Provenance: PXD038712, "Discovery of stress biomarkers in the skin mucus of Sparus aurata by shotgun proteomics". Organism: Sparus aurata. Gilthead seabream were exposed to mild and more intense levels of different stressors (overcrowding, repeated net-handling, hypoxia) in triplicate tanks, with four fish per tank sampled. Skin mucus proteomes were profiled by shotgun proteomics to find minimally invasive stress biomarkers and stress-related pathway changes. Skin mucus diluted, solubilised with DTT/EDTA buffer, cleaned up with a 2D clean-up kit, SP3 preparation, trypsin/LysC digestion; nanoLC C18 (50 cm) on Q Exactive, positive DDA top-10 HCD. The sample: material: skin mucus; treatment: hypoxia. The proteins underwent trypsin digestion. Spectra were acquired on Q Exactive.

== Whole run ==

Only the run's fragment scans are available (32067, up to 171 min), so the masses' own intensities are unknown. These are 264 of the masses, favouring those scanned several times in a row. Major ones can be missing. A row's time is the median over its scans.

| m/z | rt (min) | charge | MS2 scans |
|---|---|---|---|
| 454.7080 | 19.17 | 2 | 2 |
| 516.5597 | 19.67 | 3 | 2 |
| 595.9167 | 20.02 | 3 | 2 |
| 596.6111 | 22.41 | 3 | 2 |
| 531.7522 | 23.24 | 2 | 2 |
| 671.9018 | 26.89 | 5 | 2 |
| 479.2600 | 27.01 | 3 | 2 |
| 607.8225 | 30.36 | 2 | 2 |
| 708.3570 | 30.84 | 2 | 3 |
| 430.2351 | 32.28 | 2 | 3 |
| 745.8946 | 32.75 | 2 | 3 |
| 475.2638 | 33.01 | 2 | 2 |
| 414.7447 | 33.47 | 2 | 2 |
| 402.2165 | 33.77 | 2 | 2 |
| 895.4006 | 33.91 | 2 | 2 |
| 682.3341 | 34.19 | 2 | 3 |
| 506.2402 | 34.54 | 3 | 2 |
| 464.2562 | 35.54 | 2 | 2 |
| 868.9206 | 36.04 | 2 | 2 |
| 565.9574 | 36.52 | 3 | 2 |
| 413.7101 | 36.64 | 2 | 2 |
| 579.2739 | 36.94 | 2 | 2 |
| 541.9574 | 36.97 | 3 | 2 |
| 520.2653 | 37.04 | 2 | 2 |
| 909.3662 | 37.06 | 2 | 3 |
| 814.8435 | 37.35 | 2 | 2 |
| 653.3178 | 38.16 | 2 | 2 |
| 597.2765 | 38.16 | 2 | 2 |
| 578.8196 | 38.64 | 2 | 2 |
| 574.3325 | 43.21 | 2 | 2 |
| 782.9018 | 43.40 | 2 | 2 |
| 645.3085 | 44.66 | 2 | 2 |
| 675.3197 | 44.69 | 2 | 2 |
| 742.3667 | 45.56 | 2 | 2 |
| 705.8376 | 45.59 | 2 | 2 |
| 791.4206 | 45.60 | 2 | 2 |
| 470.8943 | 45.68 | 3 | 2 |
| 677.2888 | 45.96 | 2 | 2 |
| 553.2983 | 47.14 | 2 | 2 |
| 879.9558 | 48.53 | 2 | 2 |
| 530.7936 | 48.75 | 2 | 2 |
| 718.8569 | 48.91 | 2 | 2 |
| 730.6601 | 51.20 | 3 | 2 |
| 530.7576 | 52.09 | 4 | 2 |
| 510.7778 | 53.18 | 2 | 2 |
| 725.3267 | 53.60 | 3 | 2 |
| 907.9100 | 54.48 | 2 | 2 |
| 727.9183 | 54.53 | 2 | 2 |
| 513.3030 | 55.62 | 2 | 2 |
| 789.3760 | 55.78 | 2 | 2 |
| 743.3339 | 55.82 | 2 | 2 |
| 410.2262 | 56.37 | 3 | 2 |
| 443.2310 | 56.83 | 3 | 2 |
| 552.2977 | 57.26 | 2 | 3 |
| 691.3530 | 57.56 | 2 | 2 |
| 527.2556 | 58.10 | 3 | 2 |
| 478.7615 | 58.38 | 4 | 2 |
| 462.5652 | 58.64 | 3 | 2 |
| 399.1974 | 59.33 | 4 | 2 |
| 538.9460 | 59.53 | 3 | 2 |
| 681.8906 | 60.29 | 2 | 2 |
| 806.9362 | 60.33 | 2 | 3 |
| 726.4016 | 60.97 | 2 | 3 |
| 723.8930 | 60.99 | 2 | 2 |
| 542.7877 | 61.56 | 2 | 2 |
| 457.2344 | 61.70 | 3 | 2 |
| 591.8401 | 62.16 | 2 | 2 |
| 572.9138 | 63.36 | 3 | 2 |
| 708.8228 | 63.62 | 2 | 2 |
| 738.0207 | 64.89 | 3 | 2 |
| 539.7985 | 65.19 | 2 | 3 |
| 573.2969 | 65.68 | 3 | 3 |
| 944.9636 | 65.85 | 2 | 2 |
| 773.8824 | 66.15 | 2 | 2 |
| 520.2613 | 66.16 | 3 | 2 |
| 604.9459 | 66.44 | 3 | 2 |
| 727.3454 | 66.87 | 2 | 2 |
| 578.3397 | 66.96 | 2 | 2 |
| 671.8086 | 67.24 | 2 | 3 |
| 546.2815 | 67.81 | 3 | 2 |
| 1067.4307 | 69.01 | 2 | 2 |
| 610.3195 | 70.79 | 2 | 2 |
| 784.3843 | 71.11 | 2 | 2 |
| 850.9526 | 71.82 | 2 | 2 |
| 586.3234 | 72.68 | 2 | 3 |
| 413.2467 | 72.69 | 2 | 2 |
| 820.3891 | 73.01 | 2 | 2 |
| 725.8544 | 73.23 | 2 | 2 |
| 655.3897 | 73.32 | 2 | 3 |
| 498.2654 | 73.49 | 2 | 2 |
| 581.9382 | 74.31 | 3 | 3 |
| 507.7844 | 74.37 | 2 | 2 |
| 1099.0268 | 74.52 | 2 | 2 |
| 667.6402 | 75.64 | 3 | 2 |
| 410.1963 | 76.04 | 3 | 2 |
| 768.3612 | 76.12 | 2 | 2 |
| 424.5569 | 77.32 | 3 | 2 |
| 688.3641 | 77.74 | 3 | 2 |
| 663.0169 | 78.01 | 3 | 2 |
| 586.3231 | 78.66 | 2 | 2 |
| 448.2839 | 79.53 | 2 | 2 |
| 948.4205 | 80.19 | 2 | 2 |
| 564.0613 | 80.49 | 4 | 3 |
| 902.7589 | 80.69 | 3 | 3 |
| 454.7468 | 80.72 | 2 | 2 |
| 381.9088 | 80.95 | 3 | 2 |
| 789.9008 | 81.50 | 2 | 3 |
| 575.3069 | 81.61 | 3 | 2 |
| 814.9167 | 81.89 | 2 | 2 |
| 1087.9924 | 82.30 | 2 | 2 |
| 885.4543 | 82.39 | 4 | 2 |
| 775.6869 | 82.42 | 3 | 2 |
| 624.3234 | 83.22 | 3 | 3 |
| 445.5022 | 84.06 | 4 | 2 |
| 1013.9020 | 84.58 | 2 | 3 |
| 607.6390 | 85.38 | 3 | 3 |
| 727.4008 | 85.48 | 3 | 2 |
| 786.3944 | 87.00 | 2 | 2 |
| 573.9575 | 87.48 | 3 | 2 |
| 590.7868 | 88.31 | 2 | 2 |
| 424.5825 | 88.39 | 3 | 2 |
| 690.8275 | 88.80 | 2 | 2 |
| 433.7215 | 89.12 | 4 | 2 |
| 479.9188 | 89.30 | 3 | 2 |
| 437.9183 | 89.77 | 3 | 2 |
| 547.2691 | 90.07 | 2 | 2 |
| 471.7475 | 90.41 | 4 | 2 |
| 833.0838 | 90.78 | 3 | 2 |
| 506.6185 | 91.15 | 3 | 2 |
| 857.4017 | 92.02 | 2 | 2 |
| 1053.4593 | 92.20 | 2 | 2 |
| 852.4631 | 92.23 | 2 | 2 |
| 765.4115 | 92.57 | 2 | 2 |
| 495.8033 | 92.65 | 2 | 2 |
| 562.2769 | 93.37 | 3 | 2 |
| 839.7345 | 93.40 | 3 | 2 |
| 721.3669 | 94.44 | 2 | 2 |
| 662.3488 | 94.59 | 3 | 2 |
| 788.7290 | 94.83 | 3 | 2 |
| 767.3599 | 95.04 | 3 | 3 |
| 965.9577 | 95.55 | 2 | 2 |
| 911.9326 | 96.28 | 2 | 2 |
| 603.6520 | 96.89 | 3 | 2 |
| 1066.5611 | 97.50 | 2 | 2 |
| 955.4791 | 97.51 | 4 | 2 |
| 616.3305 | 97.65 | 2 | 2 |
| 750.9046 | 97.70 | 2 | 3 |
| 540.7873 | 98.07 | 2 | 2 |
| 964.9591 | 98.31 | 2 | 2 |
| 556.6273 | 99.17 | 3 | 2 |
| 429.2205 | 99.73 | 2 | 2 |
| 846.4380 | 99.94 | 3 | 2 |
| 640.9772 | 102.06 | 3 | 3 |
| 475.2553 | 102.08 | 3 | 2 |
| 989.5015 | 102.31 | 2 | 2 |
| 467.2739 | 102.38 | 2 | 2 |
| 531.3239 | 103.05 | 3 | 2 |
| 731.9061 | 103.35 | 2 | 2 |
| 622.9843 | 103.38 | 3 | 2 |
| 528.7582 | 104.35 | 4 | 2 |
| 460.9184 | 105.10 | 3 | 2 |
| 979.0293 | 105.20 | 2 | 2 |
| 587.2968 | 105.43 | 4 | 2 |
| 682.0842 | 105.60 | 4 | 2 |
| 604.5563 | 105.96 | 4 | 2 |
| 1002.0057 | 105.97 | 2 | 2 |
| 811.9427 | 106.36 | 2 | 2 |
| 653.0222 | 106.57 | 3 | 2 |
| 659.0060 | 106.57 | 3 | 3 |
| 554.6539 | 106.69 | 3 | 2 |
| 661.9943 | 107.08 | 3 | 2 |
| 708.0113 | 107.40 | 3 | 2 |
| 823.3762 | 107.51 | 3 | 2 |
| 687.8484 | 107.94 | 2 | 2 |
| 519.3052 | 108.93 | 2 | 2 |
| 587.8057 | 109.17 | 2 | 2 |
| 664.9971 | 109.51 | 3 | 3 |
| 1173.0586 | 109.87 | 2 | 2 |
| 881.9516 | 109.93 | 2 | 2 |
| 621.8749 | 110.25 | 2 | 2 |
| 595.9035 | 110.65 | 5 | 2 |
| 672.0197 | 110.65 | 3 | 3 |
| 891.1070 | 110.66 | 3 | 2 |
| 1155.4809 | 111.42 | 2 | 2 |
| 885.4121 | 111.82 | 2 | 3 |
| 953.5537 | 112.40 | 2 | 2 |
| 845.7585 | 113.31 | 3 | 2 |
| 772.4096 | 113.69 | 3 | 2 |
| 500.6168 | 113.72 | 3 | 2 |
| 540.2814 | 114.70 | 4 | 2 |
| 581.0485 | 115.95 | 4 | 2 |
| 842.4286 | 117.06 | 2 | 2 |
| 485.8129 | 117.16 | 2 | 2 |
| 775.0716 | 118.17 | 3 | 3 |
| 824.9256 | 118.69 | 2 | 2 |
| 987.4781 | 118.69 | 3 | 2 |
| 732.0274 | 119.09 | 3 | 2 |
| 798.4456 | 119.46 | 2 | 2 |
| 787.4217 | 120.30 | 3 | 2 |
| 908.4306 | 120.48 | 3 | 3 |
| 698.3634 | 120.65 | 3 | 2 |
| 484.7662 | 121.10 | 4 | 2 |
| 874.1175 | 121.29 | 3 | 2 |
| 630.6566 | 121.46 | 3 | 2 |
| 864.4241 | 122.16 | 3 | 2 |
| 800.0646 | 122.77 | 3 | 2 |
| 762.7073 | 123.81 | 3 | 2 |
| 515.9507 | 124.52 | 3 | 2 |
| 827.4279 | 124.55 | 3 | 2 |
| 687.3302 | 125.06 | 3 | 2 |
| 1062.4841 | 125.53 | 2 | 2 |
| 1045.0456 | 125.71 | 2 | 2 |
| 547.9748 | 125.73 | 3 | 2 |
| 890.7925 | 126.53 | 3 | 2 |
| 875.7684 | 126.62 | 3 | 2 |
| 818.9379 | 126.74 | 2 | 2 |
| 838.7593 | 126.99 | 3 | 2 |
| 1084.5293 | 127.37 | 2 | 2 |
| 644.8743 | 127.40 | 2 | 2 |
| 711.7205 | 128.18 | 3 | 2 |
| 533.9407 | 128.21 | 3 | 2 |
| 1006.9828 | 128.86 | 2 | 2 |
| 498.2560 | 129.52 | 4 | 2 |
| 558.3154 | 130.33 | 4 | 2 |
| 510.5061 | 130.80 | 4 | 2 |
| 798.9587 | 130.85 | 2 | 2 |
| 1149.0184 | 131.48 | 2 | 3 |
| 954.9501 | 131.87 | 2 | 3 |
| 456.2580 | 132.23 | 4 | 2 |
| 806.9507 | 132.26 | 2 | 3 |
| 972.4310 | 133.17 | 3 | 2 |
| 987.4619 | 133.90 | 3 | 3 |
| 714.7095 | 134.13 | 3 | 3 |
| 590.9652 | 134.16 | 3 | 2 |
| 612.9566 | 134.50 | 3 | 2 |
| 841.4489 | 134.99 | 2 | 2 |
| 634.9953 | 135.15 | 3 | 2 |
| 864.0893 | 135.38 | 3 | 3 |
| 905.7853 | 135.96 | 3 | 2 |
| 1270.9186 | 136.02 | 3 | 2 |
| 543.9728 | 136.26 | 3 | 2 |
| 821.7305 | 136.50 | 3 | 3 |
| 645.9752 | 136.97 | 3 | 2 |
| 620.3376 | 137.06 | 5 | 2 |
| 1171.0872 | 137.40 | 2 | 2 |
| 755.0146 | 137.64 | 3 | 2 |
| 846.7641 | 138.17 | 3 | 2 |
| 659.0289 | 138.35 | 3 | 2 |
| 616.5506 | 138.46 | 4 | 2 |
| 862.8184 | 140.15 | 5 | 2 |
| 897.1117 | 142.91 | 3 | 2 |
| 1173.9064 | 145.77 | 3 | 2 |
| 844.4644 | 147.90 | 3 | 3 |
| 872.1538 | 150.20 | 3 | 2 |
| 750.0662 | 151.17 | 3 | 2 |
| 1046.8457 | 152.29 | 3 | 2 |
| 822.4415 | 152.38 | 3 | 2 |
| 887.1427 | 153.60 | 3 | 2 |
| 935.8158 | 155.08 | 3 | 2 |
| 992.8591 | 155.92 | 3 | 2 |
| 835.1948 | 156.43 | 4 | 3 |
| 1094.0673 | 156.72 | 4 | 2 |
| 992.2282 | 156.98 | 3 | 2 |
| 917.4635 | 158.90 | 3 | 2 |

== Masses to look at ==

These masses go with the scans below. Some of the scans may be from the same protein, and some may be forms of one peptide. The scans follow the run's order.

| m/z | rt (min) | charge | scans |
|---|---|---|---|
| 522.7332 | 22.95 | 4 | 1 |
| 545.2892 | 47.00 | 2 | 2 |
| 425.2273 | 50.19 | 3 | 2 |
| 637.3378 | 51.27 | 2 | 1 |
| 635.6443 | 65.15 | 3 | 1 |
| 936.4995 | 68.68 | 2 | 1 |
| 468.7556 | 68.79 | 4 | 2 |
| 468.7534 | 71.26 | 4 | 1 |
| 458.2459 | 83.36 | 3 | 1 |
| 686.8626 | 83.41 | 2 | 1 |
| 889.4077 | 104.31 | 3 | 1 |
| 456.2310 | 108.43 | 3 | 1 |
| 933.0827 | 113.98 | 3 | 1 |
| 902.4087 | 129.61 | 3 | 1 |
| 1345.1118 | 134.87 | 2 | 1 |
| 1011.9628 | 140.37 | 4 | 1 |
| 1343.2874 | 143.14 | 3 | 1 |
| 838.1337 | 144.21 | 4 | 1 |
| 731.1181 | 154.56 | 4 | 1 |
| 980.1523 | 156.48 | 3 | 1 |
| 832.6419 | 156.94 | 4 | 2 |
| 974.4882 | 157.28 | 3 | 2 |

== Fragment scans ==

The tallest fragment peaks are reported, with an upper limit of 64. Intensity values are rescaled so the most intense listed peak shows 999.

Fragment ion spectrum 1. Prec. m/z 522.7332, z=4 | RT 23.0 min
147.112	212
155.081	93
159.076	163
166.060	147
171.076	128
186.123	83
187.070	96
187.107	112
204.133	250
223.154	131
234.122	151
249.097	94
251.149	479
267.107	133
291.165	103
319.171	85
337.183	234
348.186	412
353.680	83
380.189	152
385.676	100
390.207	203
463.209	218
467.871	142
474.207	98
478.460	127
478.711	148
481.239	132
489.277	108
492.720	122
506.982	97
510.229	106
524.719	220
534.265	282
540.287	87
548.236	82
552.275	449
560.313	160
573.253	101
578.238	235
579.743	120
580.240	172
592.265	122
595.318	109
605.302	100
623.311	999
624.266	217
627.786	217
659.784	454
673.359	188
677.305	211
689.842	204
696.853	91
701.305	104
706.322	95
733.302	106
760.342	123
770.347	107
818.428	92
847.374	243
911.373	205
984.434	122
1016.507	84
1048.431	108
Peak identities: y1 +K (147.112), y2 +G (204.133), y3 +S (291.165), y4 +G (348.186), y5 +D (463.209), y6 +D (578.238), y7 +V (677.305), y9 +SM(+15.99) (911.373), y10 +H (1048.431), y10²⁺ (524.719), y12²⁺ +AQ (624.266), y13²⁺ +A (659.784), y14²⁺ +M(+15.99) (733.302), b2 +LH (251.149), b3 +E (380.189), b4 +T (481.239), b5 +A (552.275), b6 +A (623.311), b7 +M(+15.99) (770.347), b7²⁺ (385.676), y2-H2O (186.123), y2-NH3 (187.107), y8-CH4SO (760.342), y9-CH4SO (847.374), y10-CH4SO (984.434), y10-CH4SO²⁺ (492.720), y11-H2O²⁺ (579.743), y11-NH3²⁺ (580.240), y12-CH4SO²⁺ (592.265), y13-CH4SO²⁺ (627.786), y14-CH4SO²⁺ (701.305), b5-H2O (534.265), b6-H2O (605.302), a2 (223.154), a6 (595.318), HE-H2O internal (249.097), HE internal (267.107)
Assignment: LHETAAM(+15.99)AAQHSM(+15.99)VDDGSGK - 0.99
Source protein: Scinderin like a (scinla, A0A671V0U3)

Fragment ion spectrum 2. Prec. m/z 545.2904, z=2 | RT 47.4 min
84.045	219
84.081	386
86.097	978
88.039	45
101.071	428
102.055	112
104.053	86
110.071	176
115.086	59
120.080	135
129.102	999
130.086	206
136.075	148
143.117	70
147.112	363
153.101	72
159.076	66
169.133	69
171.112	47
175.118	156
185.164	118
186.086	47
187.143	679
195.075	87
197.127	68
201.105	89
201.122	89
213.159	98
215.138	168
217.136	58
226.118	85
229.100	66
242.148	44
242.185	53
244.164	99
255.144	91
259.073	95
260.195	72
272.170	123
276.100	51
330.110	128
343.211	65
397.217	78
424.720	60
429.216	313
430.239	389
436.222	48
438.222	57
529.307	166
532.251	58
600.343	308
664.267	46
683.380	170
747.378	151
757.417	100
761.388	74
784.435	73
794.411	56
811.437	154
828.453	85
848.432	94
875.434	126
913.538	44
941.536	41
Peak identities: y1 +R (175.118), y2 +P (272.170), y3 +A (343.211), y4 +S (430.239), y5 +V (529.307), y6 +A (600.343), y8 +QM(+15.99) (875.434), y8²⁺ (438.222), b2 +TL (215.138), y2-NH3 (255.144), y7-CH4SO (683.380), y8-CH4SO (811.437), y8-H2O²⁺ (429.216), b2-H2O (197.127), a2 (187.143), immonium Q-NH3 (84.045), immonium L/I (86.097), immonium Q (101.071), immonium M (104.053)
Assignment: TLQM(+15.99)AVSAPR - 0.99
Source protein: Scinderin like a (scinla, A0A671V0U3)

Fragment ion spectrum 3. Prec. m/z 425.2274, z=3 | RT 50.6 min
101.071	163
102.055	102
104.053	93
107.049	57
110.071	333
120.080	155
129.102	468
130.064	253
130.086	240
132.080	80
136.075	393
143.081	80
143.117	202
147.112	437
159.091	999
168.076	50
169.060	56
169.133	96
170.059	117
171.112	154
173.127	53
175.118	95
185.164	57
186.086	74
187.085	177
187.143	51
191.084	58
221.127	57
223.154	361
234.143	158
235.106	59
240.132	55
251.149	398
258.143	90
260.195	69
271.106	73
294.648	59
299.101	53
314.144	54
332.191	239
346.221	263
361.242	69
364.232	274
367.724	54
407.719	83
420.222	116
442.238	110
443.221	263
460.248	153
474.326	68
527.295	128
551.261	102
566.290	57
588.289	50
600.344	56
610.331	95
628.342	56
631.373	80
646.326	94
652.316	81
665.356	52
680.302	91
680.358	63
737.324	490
Peak identities: y1 +K (147.112), y3 +GQ (332.191), y4 +Q (460.248), y5 +W (646.326), b2 +HI (251.149), b3 +I (364.232), b4 +Y (527.295), b5 +T (628.342), y1-H2O (129.102), y1-NH3 (130.086), y2-NH3 (258.143), y4-H2O (442.238), y4-NH3 (443.221), b3-H2O (346.221), b5-H2O (610.331), a2 (223.154), a5 (600.344), QG internal (186.086), QGQ internal (314.144), immonium Q (101.071), immonium H (110.071), immonium Y (136.075), immonium W (159.091)
Assignment: HIIYTWQGQK - 0.99
Source protein: Scinderin like a (scinla, A0A671V0U3)
Probable second peptide in the scan: LGEMWSK, charge 2, m/z 425.71; its peaks: b2 (171.112), y2 (234.143), y3 (420.222), y4 (551.261), y5 (680.302), y6 (737.324)

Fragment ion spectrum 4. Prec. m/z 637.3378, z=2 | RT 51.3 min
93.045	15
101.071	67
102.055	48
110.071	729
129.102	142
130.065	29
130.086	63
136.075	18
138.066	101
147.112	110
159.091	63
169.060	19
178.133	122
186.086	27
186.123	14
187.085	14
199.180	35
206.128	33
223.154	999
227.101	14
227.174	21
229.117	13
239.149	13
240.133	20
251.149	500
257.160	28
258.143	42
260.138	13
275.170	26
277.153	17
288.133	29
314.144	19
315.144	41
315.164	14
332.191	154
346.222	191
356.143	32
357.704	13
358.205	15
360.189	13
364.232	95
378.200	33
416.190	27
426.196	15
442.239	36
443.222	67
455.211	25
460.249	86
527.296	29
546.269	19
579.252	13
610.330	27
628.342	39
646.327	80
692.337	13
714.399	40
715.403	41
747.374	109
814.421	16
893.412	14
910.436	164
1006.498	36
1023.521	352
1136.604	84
Same neutral mass as scan 3, at another charge. Recurring here: that scan's b2, b3, b4, b5, y1, y3, y4 and y5.
Peak identities: y1 +K (147.112), y2 +Q (275.170), y3 +G (332.191), y4 +Q (460.249), y5 +W (646.327), y6 +T (747.374), y7 +Y (910.436), y8 +I (1023.521), y9 +I (1136.604), b2 +HI (251.149), b3 +I (364.232), b4 +Y (527.296), b5 +T (628.342), b6 +W (814.421), y1-H2O (129.102), y1-NH3 (130.086), y2-H2O (257.160), y2-NH3 (258.143), y3-NH3 (315.164), y4-H2O (442.239), y4-NH3 (443.222), y7-NH3 (893.412), y8-NH3 (1006.498), b3-H2O (346.222), b5-H2O (610.330), a2 (223.154), QG internal (186.086), II-CO internal (199.180), II internal (227.174), TW-CO internal (260.138), IY internal (277.153), TW internal (288.133), QGQ internal (314.144), WQ internal (315.144), IYT-H2O internal (360.189), IYT internal (378.200), TWQ internal (416.190), YTWQ internal (579.252), immonium Q (101.071), immonium H (110.071), immonium Y (136.075), immonium W (159.091)
Assignment: HIIYTWQGQK - 0.99
Source protein: Scinderin like a (scinla, A0A671V0U3)

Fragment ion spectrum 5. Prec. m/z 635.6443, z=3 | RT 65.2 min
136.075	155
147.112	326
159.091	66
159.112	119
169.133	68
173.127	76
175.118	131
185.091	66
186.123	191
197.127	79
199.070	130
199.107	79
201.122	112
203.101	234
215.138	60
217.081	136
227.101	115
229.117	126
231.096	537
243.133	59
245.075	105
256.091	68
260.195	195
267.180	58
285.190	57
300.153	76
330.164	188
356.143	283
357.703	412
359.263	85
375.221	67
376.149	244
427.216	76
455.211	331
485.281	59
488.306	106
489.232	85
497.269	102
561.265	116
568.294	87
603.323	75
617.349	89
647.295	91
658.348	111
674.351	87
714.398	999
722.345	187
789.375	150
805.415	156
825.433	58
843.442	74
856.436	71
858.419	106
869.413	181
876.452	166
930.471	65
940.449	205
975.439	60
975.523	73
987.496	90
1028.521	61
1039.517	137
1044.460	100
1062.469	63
Peak identities: y1 +K (147.112), y2 +I (260.195), y3 +V (359.263), y4 +E (488.306), y5 +E (617.349), y6 +P (714.398), y6²⁺ (357.703), y7 +E (843.442), y8 +S (930.471), y9 +G (987.496), b2 +GK (186.123), b3 +V (285.190), b5 +EM(+15.99) (561.265), b6 +I (674.351), b7 +D (789.375), b9 +EG (975.439), b10 +S (1062.469), y7-H2O (825.433), b3-H2O (267.180), b4-NH3²⁺ (199.107), b5-CH4SO (497.269), b10-H2O (1044.460), EPE internal (356.143), VEM(+15.99) internal (376.149), PEEV internal (455.211), VEM(+15.99)I internal (489.232), PEEVI internal (568.294)
Assignment: GKVEM(+15.99)IDEGSEPEEVIK - 0.99
Source protein: Scinderin like a (scinla, A0A671V0U3)

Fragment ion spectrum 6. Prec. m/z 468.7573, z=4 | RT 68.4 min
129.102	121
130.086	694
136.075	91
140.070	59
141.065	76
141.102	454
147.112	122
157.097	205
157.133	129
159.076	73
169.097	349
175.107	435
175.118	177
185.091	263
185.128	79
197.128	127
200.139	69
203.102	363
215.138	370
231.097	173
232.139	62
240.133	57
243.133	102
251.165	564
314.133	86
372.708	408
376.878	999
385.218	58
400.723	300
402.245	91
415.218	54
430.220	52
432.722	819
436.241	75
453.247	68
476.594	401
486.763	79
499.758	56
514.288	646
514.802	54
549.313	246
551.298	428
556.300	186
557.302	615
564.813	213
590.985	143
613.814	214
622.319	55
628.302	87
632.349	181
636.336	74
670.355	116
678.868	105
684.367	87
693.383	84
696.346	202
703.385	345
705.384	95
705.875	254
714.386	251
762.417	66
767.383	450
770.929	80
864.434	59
Peak identities: y1 +R (175.118), y2 +G (232.139), y3³⁺ +R (130.086), y4²⁺ +L (251.165), y6²⁺ +NE (372.708), y7²⁺ +D (430.220), y9²⁺ +IR (564.813), y9³⁺ (376.878), y10³⁺ +D (415.218), y11²⁺ +I (678.868), y12²⁺ +A (714.386), y12³⁺ (476.594), y13²⁺ +L (770.929), y13³⁺ (514.288), y14³⁺ +E (557.302), y15³⁺ +T (590.985), b2 +TT (203.102), y8-NH3²⁺ (499.758), y9-NH3²⁺ (556.300), y10-NH3²⁺ (613.814), y11-NH3²⁺ (670.355), y12-H2O²⁺ (705.384), y12-NH3²⁺ (705.875), y13-NH3²⁺ (762.417), b2-H2O (185.091), b3-H2O (314.133), a2 (175.107), LA-CO internal (157.133), LA internal (185.128), EL-CO internal (215.138), TE internal (231.097), EL internal (243.133), DIR internal (385.218)
Assignment: TTELAIDIRDNELRGR - 0.90
Source protein: Scinderin like a (scinla, A0A671V0U3)
Probable second peptide in the scan: APAM(+15.99)FNIR, charge 2, m/z 468.24; its peaks: b2 (169.097), b3 (240.133), y3 (402.245), y4 (549.313), y5 (696.346), y6 (767.383), y7 (864.434)

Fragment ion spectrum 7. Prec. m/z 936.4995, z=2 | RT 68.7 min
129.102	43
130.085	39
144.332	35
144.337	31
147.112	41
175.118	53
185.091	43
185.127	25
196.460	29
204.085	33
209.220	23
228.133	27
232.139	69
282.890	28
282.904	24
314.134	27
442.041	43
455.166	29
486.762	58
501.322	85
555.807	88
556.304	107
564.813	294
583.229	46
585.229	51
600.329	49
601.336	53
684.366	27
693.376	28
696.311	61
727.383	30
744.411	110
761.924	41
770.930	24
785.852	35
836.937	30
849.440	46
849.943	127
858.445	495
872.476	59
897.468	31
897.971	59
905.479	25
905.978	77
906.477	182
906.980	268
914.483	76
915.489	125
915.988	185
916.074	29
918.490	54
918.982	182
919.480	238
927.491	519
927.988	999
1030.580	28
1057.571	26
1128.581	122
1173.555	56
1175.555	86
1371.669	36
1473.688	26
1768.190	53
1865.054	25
The same neutral mass as scan 6, in a different charge state and at about the same time. The peaks in common include that scan's y1, y2, y9²⁺ and y13²⁺.
Peak identities: y1 +R (175.118), y2 +G (232.139), y4 +LR (501.322), y6 +NE (744.411), y9²⁺ +IRD (564.813), y13²⁺ (770.930), b10 (1128.581), b12 +NE (1371.669), b15²⁺ +LRG (849.440), y6-NH3 (727.383), y9-H2O²⁺ (555.807), y9-NH3²⁺ (556.304), y13-H2O²⁺ (761.924), b2-H2O (185.091), b3-H2O (314.134), p-H2O²⁺ (927.491), p-NH3²⁺ (927.988), LA internal (185.127)
Assignment: TTELAIDIRDNELRGR - 0.90
Source protein: Scinderin like a (scinla, A0A671V0U3)

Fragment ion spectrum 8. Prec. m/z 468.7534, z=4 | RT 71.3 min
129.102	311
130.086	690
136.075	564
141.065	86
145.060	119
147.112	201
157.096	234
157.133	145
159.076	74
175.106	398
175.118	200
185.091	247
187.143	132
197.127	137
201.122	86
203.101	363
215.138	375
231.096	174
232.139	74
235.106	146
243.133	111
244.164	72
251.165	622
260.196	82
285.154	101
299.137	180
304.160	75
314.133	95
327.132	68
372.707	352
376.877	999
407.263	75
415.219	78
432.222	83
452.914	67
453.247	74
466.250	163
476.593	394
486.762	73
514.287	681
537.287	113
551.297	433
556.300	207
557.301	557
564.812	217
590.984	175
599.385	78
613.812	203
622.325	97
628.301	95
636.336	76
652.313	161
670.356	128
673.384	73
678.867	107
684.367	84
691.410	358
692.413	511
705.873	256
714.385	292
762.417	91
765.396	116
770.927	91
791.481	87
The same neutral mass as scan 7, in a different charge state, but 3 min later. Recurring here: scan 7's y1, y2, y9²⁺ and y13²⁺.
Peak identities: y1 +R (175.118), y2 +G (232.139), y3³⁺ +R (130.086), y4²⁺ +L (251.165), y6²⁺ +NE (372.707), y9²⁺ +IRD (564.812), y9³⁺ (376.877), y10²⁺ +D (622.325), y10³⁺ (415.219), y11²⁺ +I (678.867), y11³⁺ (452.914), y12²⁺ +A (714.385), y12³⁺ (476.593), y13²⁺ +L (770.927), y13³⁺ (514.287), y14³⁺ +E (557.301), y15³⁺ +T (590.984), b2 +TT (203.101), y9-NH3²⁺ (556.300), y10-NH3²⁺ (613.812), y11-NH3²⁺ (670.356), y12-NH3²⁺ (705.873), y13-NH3²⁺ (762.417), b2-H2O (185.091), b3-H2O (314.133), a2 (175.106), EL-CO internal (215.138), TE internal (231.096), EL internal (243.133), y11³⁺ iso1 (453.247)
Assignment: TTELAIDIRDNELRGR - 0.99
Source protein: Scinderin like a (scinla, A0A671V0U3)

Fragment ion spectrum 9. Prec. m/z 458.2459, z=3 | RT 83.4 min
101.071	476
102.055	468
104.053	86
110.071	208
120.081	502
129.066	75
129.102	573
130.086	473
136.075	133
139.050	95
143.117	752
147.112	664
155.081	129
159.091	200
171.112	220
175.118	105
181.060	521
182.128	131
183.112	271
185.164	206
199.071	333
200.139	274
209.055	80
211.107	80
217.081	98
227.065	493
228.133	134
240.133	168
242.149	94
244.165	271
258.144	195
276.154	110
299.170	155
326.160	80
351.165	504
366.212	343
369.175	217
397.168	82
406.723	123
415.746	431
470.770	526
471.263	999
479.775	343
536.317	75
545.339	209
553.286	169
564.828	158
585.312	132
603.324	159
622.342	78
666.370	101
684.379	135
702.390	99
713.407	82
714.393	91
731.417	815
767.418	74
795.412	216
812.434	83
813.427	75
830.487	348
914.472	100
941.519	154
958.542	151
Peak identities: y1 +K (147.112), y2 +E (276.154), y4 +RI (545.339), y5 +W (731.417), y5²⁺ (366.212), y6 +V (830.487), y6²⁺ (415.746), y7 +Q (958.542), y7²⁺ (479.775), y8²⁺ +L (536.317), y9²⁺ +G (564.828), y10²⁺ +D (622.342), y1-H2O (129.102), y1-NH3 (130.086), y2-H2O (258.144), y5-H2O (713.407), y5-NH3 (714.393), y7-NH3 (941.519), y7-H2O²⁺ (470.770), y7-NH3²⁺ (471.263), b2-H2O (227.065), b4-H2O (397.168), a1 (102.055), a2 (217.081), GL-CO internal (143.117), GL internal (171.112), QV-CO internal (200.139), QV internal (228.133), LQ internal (242.149), GLQ internal (299.170), WRIE internal (585.312), immonium Q (101.071), immonium W (159.091)
Assignment: EDGLQVWRIEK - 0.99
Source protein: Scinderin like a (scinla, A0A671V0U3)

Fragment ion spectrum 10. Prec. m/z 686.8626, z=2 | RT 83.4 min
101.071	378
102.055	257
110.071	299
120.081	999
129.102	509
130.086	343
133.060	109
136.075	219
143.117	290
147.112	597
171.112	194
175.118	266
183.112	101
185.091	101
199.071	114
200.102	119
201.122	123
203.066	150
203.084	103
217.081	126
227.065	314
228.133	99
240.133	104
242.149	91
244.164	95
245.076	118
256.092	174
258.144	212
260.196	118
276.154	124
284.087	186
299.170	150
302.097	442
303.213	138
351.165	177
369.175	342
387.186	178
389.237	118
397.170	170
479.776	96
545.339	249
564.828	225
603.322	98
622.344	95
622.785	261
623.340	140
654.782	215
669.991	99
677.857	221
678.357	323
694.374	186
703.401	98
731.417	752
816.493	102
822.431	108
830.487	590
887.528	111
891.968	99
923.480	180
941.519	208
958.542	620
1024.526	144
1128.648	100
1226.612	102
The same neutral mass as scan 9, at another charge and at about the same time. The peaks in common include scan 9's y2, y4, y5, y6, y7, y7²⁺, y9²⁺ and y10²⁺.
Peak identities: y1 +K (147.112), y2 +E (276.154), y3 +I (389.237), y4 +R (545.339), y5 +W (731.417), y6 +V (830.487), y7 +Q (958.542), y7²⁺ (479.776), y9 +GL (1128.648), y9²⁺ (564.828), y10²⁺ +D (622.344), b2 +ED (245.076), b3 +G (302.097), b10 (1226.612), y1-H2O (129.102), y1-NH3 (130.086), y2-H2O (258.144), y7-NH3 (941.519), b2-H2O (227.065), b3-H2O (284.087), b4-H2O (397.170), a1 (102.055), a2 (217.081), p-H2O²⁺ (677.857), GL-CO internal (143.117), GL internal (171.112), QV internal (228.133), LQ internal (242.149), GLQ internal (299.170), immonium Q (101.071), p-H2O²⁺ iso1 (678.357)
Assignment: EDGLQVWRIEK - 0.99
Source protein: Scinderin like a (scinla, A0A671V0U3)

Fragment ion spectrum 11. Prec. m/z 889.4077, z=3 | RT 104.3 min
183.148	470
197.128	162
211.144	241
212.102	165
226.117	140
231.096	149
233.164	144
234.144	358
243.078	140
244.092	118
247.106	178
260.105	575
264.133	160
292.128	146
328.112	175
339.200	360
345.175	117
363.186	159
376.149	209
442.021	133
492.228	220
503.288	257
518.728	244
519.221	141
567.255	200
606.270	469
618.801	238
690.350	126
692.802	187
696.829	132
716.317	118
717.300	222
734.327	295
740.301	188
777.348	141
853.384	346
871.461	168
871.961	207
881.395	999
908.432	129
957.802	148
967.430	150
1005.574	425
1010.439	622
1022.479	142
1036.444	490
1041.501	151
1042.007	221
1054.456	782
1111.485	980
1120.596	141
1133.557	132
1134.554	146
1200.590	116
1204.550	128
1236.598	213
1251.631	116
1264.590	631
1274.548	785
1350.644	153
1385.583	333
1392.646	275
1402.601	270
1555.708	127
Peak identities: y2 +SK (234.144), y3 +E (363.186), y4 +E (492.228), y5 +N (606.270), y6 +Q (734.327), y7 +F (881.395), y8 +E (1010.439), y9 +T (1111.485), y10 +Y (1274.548), y11 +Q (1402.601), b2 +MQ (260.105), b6 (740.301), b7 +L (853.384), b9 +GG (967.430), b10 +S (1054.456), b12 +PI (1264.590), b13 +Q (1392.646), b13²⁺ (696.829), b14 +Y (1555.708), y3-H2O (345.175), y6-H2O (716.317), y6-NH3 (717.300), y11-NH3 (1385.583), y11-H2O²⁺ (692.802), b2-NH3 (243.078), b10-H2O (1036.444), b10-H2O²⁺ (518.728), b10-NH3²⁺ (519.221), b11-H2O²⁺ (567.255), a12 (1236.598), PI-CO internal (183.148), PI internal (211.144), TE internal (231.096), NE internal (244.092), QY-CO internal (264.133), QY internal (292.128), PIQ internal (339.200)
Assignment: MQLDDHLGGSPIQYTEFQNEESK - 0.99
Source protein: Scinderin like a (scinla, A0A671V0U3)

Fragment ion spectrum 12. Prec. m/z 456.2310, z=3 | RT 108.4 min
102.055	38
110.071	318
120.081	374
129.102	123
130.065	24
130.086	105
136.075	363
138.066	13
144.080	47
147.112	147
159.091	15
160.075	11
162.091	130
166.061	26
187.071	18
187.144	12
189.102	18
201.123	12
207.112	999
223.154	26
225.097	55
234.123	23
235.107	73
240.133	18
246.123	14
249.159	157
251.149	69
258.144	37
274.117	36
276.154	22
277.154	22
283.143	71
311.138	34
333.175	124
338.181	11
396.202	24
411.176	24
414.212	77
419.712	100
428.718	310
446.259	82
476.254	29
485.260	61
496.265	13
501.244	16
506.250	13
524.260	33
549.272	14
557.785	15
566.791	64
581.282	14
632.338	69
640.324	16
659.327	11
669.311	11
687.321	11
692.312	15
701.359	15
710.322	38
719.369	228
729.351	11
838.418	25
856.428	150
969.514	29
Peak identities: y1 +K (147.112), y2 +E (276.154), y3 +G (333.175), y4 +L (446.259), y5 +W (632.338), y6 +S (719.369), y7 +H (856.428), y7²⁺ (428.718), y8 +L (969.514), y8²⁺ (485.260), y9²⁺ +Y (566.791), y10²⁺ +F (640.324), b2 +SF (235.107), y1-H2O (129.102), y1-NH3 (130.086), y2-H2O (258.144), y6-H2O (701.359), y7-H2O (838.418), y7-H2O²⁺ (419.712), y8-H2O²⁺ (476.254), y9-H2O²⁺ (557.785), a2 (207.112), GE internal (187.071), LH-CO internal (223.154), HS internal (225.097), SW-CO internal (246.123), YL-CO internal (249.159), LH internal (251.149), SW internal (274.117), YL internal (277.154), FY-CO internal (283.143), FY internal (311.138), LHS internal (338.181), HSW internal (411.176), YLH internal (414.212), YLHS internal (501.244), LHSW internal (524.260), immonium E (102.055), immonium H (110.071), immonium F (120.081), immonium Y (136.075), immonium W (159.091)
Assignment: SFYLHSWLGEK - 0.99
Source protein: Scinderin like a (scinla, A0A671V0U3)

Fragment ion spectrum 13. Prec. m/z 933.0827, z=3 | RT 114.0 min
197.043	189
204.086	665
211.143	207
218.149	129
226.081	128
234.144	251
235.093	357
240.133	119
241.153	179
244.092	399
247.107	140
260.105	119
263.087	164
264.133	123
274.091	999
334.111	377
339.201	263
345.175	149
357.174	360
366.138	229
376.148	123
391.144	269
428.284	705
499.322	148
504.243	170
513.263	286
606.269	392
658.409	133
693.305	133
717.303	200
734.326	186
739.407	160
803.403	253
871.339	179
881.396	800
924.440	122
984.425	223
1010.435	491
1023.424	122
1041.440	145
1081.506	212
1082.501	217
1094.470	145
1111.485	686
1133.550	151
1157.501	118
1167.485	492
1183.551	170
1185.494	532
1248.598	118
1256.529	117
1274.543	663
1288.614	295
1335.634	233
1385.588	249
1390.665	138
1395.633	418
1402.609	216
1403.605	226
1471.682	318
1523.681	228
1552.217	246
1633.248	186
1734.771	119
Against scan 11, this peptide measures about 131.03 Da heavier. Shared peaks include scan 11's y2, y5, y6, y7, y8, y9, y10 and y11. Shifted by that mass: scan 11's b6 to 871.339 (b7 here), b7 to 984.425 (b8 here), b10 to 1185.494 (b11 here), b12 to 1395.633 (b13 here), b13 to 1523.681 (b14 here).
Peak identities: y2 +SK (234.144), y5 +NEE (606.269), y6 +Q (734.326), y7 +F (881.396), y8 +E (1010.435), y9 +T (1111.485), y10 +Y (1274.543), y11 +Q (1402.609), b2 +MM (263.087), b3 +Q (391.144), b7 (871.339), b8 +L (984.425), b9 +G (1041.440), b11 +GS (1185.494), b13 +PI (1395.633), b14 +Q (1523.681), y3-H2O (345.175), y6-NH3 (717.303), y10-H2O (1256.529), y11-NH3 (1385.588), b9-H2O (1023.424), b11-H2O (1167.485), a2 (235.093), a11 (1157.501), PI internal (211.143), NE-H2O internal (226.081), NE internal (244.092), MQ internal (260.105), PIQ internal (339.201), QLD internal (357.174), y11 iso1 (1403.605)
Assignment: MMQLDDHLGGSPIQYTEFQNEESK - 0.99
Source protein: Scinderin like a (scinla, A0A671V0U3)

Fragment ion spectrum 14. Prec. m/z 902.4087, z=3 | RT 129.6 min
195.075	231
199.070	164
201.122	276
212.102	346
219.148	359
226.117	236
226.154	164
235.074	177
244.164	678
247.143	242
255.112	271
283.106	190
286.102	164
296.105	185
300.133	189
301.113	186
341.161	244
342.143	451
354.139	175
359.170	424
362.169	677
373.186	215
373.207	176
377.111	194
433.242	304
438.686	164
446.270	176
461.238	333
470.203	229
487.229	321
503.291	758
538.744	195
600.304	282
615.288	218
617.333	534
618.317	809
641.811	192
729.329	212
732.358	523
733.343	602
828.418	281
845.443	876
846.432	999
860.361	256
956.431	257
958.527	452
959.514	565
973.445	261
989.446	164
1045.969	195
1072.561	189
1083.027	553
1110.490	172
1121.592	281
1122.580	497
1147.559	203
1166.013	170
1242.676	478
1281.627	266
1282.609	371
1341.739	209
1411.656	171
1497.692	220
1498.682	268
Peak identities: y4 (446.270), y5 +G (503.291), y6 +N(+0.98) (618.317), y7 +D (733.343), y8 +L (846.432), y9 +I (959.514), y10 +Y (1122.580), y11 +C(+57.02) (1282.609), y11²⁺ (641.811), y12 +E (1411.656), y13 +S (1498.682), y18²⁺ (1045.969), b2 +NP (212.102), b3 +F (359.170), b4 +Q (487.229), b5 +Q (615.288), b6 +N (729.329), b8 +M(+15.99)L (989.446), y8-H2O (828.418), b2-NH3 (195.075), b3-H2O (341.161), b3-NH3 (342.143), b4-NH3 (470.203), LS internal (201.122), PFQ internal (373.186), SEC(+57.02) internal (377.111)
Assignment: NPFQQNM(+15.99)LSMSEC(+57.02)YILDN(+0.98)GGNKK - 0.65; else NPFQQNMLSM(+15.99)SEC(+57.02)YILDN(+0.98)GGNKK - 0.30
The peaks do not settle the modification site.
Source protein: Scinderin like a (scinla, A0A671V0U3)

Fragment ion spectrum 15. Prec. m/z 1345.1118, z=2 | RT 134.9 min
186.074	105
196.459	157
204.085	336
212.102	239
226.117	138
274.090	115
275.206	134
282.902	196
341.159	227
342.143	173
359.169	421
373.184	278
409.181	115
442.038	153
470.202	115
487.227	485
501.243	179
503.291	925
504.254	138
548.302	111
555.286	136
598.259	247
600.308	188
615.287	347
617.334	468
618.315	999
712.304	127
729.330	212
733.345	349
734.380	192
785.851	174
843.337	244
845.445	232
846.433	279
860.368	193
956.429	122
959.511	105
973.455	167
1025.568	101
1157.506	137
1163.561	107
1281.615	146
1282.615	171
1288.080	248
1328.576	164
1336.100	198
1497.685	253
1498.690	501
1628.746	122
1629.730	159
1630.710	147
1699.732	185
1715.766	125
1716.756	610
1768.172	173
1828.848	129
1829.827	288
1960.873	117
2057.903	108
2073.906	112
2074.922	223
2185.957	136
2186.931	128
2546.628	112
Peak identities: y2 +KK (275.206), y5 +GGN (503.291), y6 +N(+0.98) (618.315), y7 +D (733.345), y8 +L (846.433), y9 +I (959.511), y11 +C(+57.02)Y (1282.615), y13 +SE (1498.690), y14 +M (1629.730), y15 +S (1716.756), y16 +L (1829.827), y17 +M (1960.873), y18 +N (2074.922), y22²⁺ (1288.080), b2 +NP (212.102), b3 +F (359.169), b4 +Q (487.227), b5 +Q (615.287), b6 +N (729.330), b7 +M (860.368), b8 +L (973.455), b18 (2186.931), y15-NH3 (1699.732), y18-NH3 (2057.903), y19-NH3 (2185.957), y20-NH3²⁺ (1157.506), b3-H2O (341.159), b3-NH3 (342.143), b4-NH3 (470.202), b5-NH3 (598.259), b6-NH3 (712.304), b7-NH3 (843.337), b8-NH3 (956.429), p-H2O²⁺ (1336.100), PFQ internal (373.184), PFQQ internal (501.243)
Assignment: NPFQQNMLSMSEC(+57.02)YILDN(+0.98)GGNKK - 0.95
Source protein: Scinderin like a (scinla, A0A671V0U3)

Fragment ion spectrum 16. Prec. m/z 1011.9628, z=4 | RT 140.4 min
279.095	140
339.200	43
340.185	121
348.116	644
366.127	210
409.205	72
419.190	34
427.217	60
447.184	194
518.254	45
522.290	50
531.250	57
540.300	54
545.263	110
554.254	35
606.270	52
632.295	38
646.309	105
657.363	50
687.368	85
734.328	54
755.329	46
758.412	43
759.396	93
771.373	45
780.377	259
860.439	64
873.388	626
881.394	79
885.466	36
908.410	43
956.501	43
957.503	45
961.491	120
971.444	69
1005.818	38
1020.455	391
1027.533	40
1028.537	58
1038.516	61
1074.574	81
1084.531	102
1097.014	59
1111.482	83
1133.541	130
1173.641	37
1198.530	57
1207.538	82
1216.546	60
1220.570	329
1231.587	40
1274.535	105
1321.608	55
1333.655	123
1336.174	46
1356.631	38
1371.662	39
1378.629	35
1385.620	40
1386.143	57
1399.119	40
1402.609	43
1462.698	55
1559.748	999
Peak identities: y5 (606.270), y6 +Q (734.328), y7 +F (881.394), y9 +TE (1111.482), y10 +Y (1274.535), y11 +Q (1402.609), b10 (971.444), b11 +I (1084.531), b12 +F (1231.587), b13 +M(+15.99) (1378.629), b14²⁺ +M (755.329), b23²⁺ (1216.546), b25²⁺ +PI (1321.608), b26²⁺ +Q (1385.620), b23-H2O²⁺ (1207.538)
Assignment: ATQDERGAAAIFM(+15.99)MQLDDHLGGSPIQYTEFQNEESK selected as M+1 - 0.85
Source protein: Scinderin like a (scinla, A0A671V0U3)

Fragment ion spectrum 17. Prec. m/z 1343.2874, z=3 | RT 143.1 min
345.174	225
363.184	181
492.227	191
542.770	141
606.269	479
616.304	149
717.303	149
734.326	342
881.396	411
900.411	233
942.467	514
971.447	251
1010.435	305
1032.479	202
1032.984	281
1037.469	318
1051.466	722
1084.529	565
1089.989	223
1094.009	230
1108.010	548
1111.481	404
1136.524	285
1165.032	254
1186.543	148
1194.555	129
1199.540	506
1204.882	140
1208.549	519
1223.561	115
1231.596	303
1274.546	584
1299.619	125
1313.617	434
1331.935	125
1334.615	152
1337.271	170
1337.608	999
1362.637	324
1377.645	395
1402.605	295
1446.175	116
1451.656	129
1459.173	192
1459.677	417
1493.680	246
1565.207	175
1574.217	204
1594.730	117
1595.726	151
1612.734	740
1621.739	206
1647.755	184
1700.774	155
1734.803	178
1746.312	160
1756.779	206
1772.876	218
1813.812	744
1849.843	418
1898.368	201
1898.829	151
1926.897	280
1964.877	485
Against scan 13, this peptide measures about 1230.61 Da heavier. Recurring here: scan 13's y5, y6, y7, y8, y9, y10 and y11. Shifted by that mass: that scan's b2 to 1493.680 (b14 here), b3 to 1621.739 (b15 here).
Peak identities: y3 +ESK (363.184), y4 +E (492.227), y5 +N (606.269), y6 +Q (734.326), y7 +F (881.396), y8 +E (1010.435), y9 +T (1111.481), y10 +Y (1274.546), y11 +Q (1402.605), y13 +PI (1612.734), y15 +GS (1756.779), y16 +G (1813.812), y17 +L (1926.897), y18²⁺ +H (1032.479), y19²⁺ +D (1089.989), b9 (900.411), b10 +A (971.447), b11 +I (1084.529), b11²⁺ (542.770), b12 +F (1231.596), b12²⁺ (616.304), b13 +M (1362.637), b14 +M (1493.680), b15 +Q (1621.739), b16 +L (1734.803), b17 +D (1849.843), b18 +D (1964.877), b19²⁺ +H (1051.466), b20²⁺ +L (1108.010), b21²⁺ +G (1136.524), b22²⁺ +G (1165.032), b23²⁺ +S (1208.549), b25²⁺ +PI (1313.617), b26²⁺ +Q (1377.645), b27²⁺ +Y (1459.173), b29²⁺ +TE (1574.217), b30²⁺ +F (1647.755), y3-H2O (345.174), y6-NH3 (717.303), y13-H2O (1594.730), y13-NH3 (1595.726), b23-H2O²⁺ (1199.540), b29-H2O²⁺ (1565.207), p-H2O³⁺ (1337.271), p-NH3³⁺ (1337.608), y18²⁺ iso1 (1032.984), b27²⁺ iso1 (1459.677)
Assignment: ATQDERGAAAIFMMQLDDHLGGSPIQYTEFQNEESK - 0.99
Source protein: Scinderin like a (scinla, A0A671V0U3)

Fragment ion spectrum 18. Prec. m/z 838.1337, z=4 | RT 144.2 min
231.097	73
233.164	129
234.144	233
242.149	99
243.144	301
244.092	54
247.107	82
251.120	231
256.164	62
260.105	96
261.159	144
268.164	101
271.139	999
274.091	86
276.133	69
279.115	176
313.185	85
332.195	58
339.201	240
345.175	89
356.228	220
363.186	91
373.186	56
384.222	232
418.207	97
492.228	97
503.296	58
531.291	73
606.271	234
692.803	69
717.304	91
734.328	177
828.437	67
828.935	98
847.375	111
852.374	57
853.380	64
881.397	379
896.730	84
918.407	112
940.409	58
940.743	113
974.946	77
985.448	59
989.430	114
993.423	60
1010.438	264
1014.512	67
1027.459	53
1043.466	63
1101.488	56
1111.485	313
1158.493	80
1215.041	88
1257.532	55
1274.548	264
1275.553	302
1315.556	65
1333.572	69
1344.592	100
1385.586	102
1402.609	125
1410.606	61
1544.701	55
Peak identities: none
Assignment: no reliable match

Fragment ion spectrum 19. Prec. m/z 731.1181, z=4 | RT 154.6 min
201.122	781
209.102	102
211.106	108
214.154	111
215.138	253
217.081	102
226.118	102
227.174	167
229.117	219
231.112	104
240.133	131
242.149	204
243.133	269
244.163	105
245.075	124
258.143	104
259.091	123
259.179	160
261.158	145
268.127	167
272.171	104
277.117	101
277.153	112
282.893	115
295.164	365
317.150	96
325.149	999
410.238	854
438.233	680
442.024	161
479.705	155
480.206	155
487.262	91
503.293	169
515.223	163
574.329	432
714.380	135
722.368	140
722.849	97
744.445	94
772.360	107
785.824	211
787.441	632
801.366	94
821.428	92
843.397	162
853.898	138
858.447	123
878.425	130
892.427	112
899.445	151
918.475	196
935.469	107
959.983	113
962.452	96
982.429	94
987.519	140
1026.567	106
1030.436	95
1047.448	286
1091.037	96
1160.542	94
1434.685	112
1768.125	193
Peak identities: y4 (503.293), y5 +A (574.329), y8 +GGV (787.441), y9 +M (918.475), y14 (1434.685), b10 (1047.448), b11 +I (1160.542), b9-H2O²⁺ (479.705), b10-NH3 (1030.436), b10-H2O²⁺ (515.223), LGA internal (242.149), b9-H2O²⁺ iso1 (480.206)
Assignment: C(+57.02)SRDELGASAILTISLDNSMGGVATQVR - 0.90
Source protein: Scinderin like a (scinla, A0A671V0U3)

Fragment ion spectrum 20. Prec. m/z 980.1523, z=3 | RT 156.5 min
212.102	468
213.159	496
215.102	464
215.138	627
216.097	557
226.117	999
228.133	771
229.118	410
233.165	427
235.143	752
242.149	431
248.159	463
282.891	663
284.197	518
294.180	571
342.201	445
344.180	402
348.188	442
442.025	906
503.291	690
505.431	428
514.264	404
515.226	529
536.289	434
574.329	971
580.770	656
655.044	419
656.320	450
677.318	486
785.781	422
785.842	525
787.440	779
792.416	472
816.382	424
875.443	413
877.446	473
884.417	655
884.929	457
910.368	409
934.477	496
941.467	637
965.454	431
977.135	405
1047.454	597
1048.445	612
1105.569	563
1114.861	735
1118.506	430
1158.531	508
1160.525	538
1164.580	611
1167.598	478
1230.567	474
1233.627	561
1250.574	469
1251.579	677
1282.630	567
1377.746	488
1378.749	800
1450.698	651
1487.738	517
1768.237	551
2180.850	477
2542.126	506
Peak identities: y4 (503.291), y5 +A (574.329), y8 +GGV (787.440), y9 +M(+15.99) (934.477), y12 +DNS (1250.574), y14 +SL (1450.698), b10 (1047.454), b11 +I (1160.525), b11²⁺ (580.770), b14 +LTI (1487.738), y11-NH3 (1118.506), b10-H2O²⁺ (515.226), GAS internal (216.097), GVA internal (228.133), LGA internal (242.149), RDEL internal (514.264), y12 iso1 (1251.579)
Assignment: C(+57.02)SRDELGASAILTISLDNSM(+15.99)GGVATQVR selected as M+1 - 0.90
Source protein: Scinderin like a (scinla, A0A671V0U3)

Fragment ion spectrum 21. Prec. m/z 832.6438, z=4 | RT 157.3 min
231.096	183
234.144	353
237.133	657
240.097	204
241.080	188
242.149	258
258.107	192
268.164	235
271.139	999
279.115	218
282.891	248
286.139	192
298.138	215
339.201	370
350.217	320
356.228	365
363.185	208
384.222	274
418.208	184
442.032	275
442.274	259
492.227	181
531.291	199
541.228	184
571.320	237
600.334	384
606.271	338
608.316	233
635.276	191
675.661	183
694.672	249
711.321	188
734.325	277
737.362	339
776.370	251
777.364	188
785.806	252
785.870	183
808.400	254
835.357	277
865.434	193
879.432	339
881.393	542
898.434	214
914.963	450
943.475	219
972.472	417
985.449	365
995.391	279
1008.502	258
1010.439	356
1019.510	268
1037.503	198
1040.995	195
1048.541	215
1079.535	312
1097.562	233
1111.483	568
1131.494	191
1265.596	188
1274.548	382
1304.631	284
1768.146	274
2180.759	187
Compared with scan 13, the neutral mass is about 530.32 Da heavier. The peaks in common include that scan's y2, y5, y6, y7, y8, y9 and y10.
Peak identities: y2 +SK (234.144), y3 +E (363.185), y4 +E (492.227), y5 +N (606.271), y6 +Q (734.325), y7 +F (881.393), y8 +E (1010.439), y9 +T (1111.483), y10 +Y (1274.548), b4 (271.139), b5 +I (384.222), b6 +F (531.291), b15-H2O²⁺ (777.364), a5 (356.228), PIQ internal (339.201), YTEF internal (541.228)
Assignment: GAAAIFMMQLDDHLGGSPIQYTEFQNEESK - 0.90
Source protein: Scinderin like a (scinla, A0A671V0U3)

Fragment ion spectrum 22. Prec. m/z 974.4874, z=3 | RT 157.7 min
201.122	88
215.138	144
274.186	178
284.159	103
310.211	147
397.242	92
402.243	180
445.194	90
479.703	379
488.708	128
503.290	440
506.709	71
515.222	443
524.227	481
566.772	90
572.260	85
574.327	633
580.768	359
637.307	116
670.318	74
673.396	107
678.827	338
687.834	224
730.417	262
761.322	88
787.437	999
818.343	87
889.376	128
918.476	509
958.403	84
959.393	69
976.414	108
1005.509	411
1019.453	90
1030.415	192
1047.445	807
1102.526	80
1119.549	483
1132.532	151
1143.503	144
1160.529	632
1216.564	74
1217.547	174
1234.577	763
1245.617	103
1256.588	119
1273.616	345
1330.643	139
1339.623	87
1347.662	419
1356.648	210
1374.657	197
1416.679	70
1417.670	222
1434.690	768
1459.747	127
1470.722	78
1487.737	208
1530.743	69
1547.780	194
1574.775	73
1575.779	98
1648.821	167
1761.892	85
The same neutral mass as scan 19, at another charge, but 3 min later. Recurring here: that scan's b10, b11, y4, y5, y8, y9 and y14.
Peak identities: y2 +VR (274.186), y3 +Q (402.243), y4 +T (503.290), y5 +A (574.327), y6 +V (673.396), y7 +G (730.417), y8 +G (787.437), y9 +M (918.476), y10 +S (1005.509), y11 +N (1119.549), y12 +D (1234.577), y13 +L (1347.662), y14 +S (1434.690), y15 +I (1547.780), y16 +T (1648.821), y17 +L (1761.892), b6 (761.322), b7 +G (818.343), b8 +A (889.376), b8²⁺ (445.194), b9 +S (976.414), b9²⁺ (488.708), b10 +A (1047.445), b10²⁺ (524.227), b11 +I (1160.529), b11²⁺ (580.768), b12 +L (1273.616), b12²⁺ (637.307), b13 +T (1374.657), b13²⁺ (687.834), b14 +I (1487.737), b15 +S (1574.775), y11-NH3 (1102.526), y12-H2O (1216.564), y12-NH3 (1217.547), y13-NH3 (1330.643), y14-H2O (1416.679), y14-NH3 (1417.670), y15-NH3 (1530.743), b9-H2O (958.403), b9-H2O²⁺ (479.703), b10-NH3 (1030.415), b10-H2O²⁺ (515.222), b11-NH3 (1143.503), b11-NH3²⁺ (572.260), b12-NH3 (1256.588), b13-H2O (1356.648), b13-H2O²⁺ (678.827), b14-NH3 (1470.722), a10 (1019.453), a11 (1132.532), a12 (1245.617), a14 (1459.747), IS internal (201.122), LT internal (215.138), b15 iso1 (1575.779)
Assignment: C(+57.02)SRDELGASAILTISLDNSMGGVATQVR - 0.99
Source protein: Scinderin like a (scinla, A0A671V0U3)

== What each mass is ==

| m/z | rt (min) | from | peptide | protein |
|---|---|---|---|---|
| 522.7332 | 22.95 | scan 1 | LHETAAM(+15.99)AAQHSM(+15.99)VDDGSGK | scinla |
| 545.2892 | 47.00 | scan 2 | TLQM(+15.99)AVSAPR | scinla |
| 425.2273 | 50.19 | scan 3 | HIIYTWQGQK | scinla |
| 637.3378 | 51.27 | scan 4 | HIIYTWQGQK | scinla |
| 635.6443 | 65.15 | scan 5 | GKVEM(+15.99)IDEGSEPEEVIK | scinla |
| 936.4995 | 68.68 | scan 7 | TTELAIDIRDNELRGR | scinla |
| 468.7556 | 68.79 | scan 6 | TTELAIDIRDNELRGR | scinla |
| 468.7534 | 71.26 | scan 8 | TTELAIDIRDNELRGR | scinla |
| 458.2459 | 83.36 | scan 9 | EDGLQVWRIEK | scinla |
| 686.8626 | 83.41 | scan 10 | EDGLQVWRIEK | scinla |
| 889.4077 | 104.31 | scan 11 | MQLDDHLGGSPIQYTEFQNEESK | scinla |
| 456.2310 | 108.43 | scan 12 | SFYLHSWLGEK | scinla |
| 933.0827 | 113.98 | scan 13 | MMQLDDHLGGSPIQYTEFQNEESK | scinla |
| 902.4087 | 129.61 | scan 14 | NPFQQNM(+15.99)LSMSEC(+57.02)YILDN(+0.98)GGNKK (site uncertain) | scinla |
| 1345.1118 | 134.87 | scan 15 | NPFQQNMLSMSEC(+57.02)YILDN(+0.98)GGNKK | scinla |
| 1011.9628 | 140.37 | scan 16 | ATQDERGAAAIFM(+15.99)MQLDDHLGGSPIQYTEFQNEESK selected as M+1 | scinla |
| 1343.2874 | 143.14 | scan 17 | ATQDERGAAAIFMMQLDDHLGGSPIQYTEFQNEESK | scinla |
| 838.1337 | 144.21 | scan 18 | unknown | - |
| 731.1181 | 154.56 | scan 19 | C(+57.02)SRDELGASAILTISLDNSMGGVATQVR | scinla |
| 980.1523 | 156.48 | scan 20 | C(+57.02)SRDELGASAILTISLDNSM(+15.99)GGVATQVR selected as M+1 | scinla |
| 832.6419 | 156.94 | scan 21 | GAAAIFMMQLDDHLGGSPIQYTEFQNEESK | scinla |
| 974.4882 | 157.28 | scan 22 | C(+57.02)SRDELGASAILTISLDNSMGGVATQVR | scinla |

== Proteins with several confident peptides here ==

- Scans 1, 2, 3, 4, 5, 6, 7, 8, 9, 10, 11, 12, 13, 14, 15, 16, 17, 19, 20, 21 and 22: 13 peptides of Scinderin like a (scinla, A0A671V0U3). These scans cover residues 13-23, 52-98, 183-215, 248-270, 355-374, 416-453 and 584-593 of its 716 residues.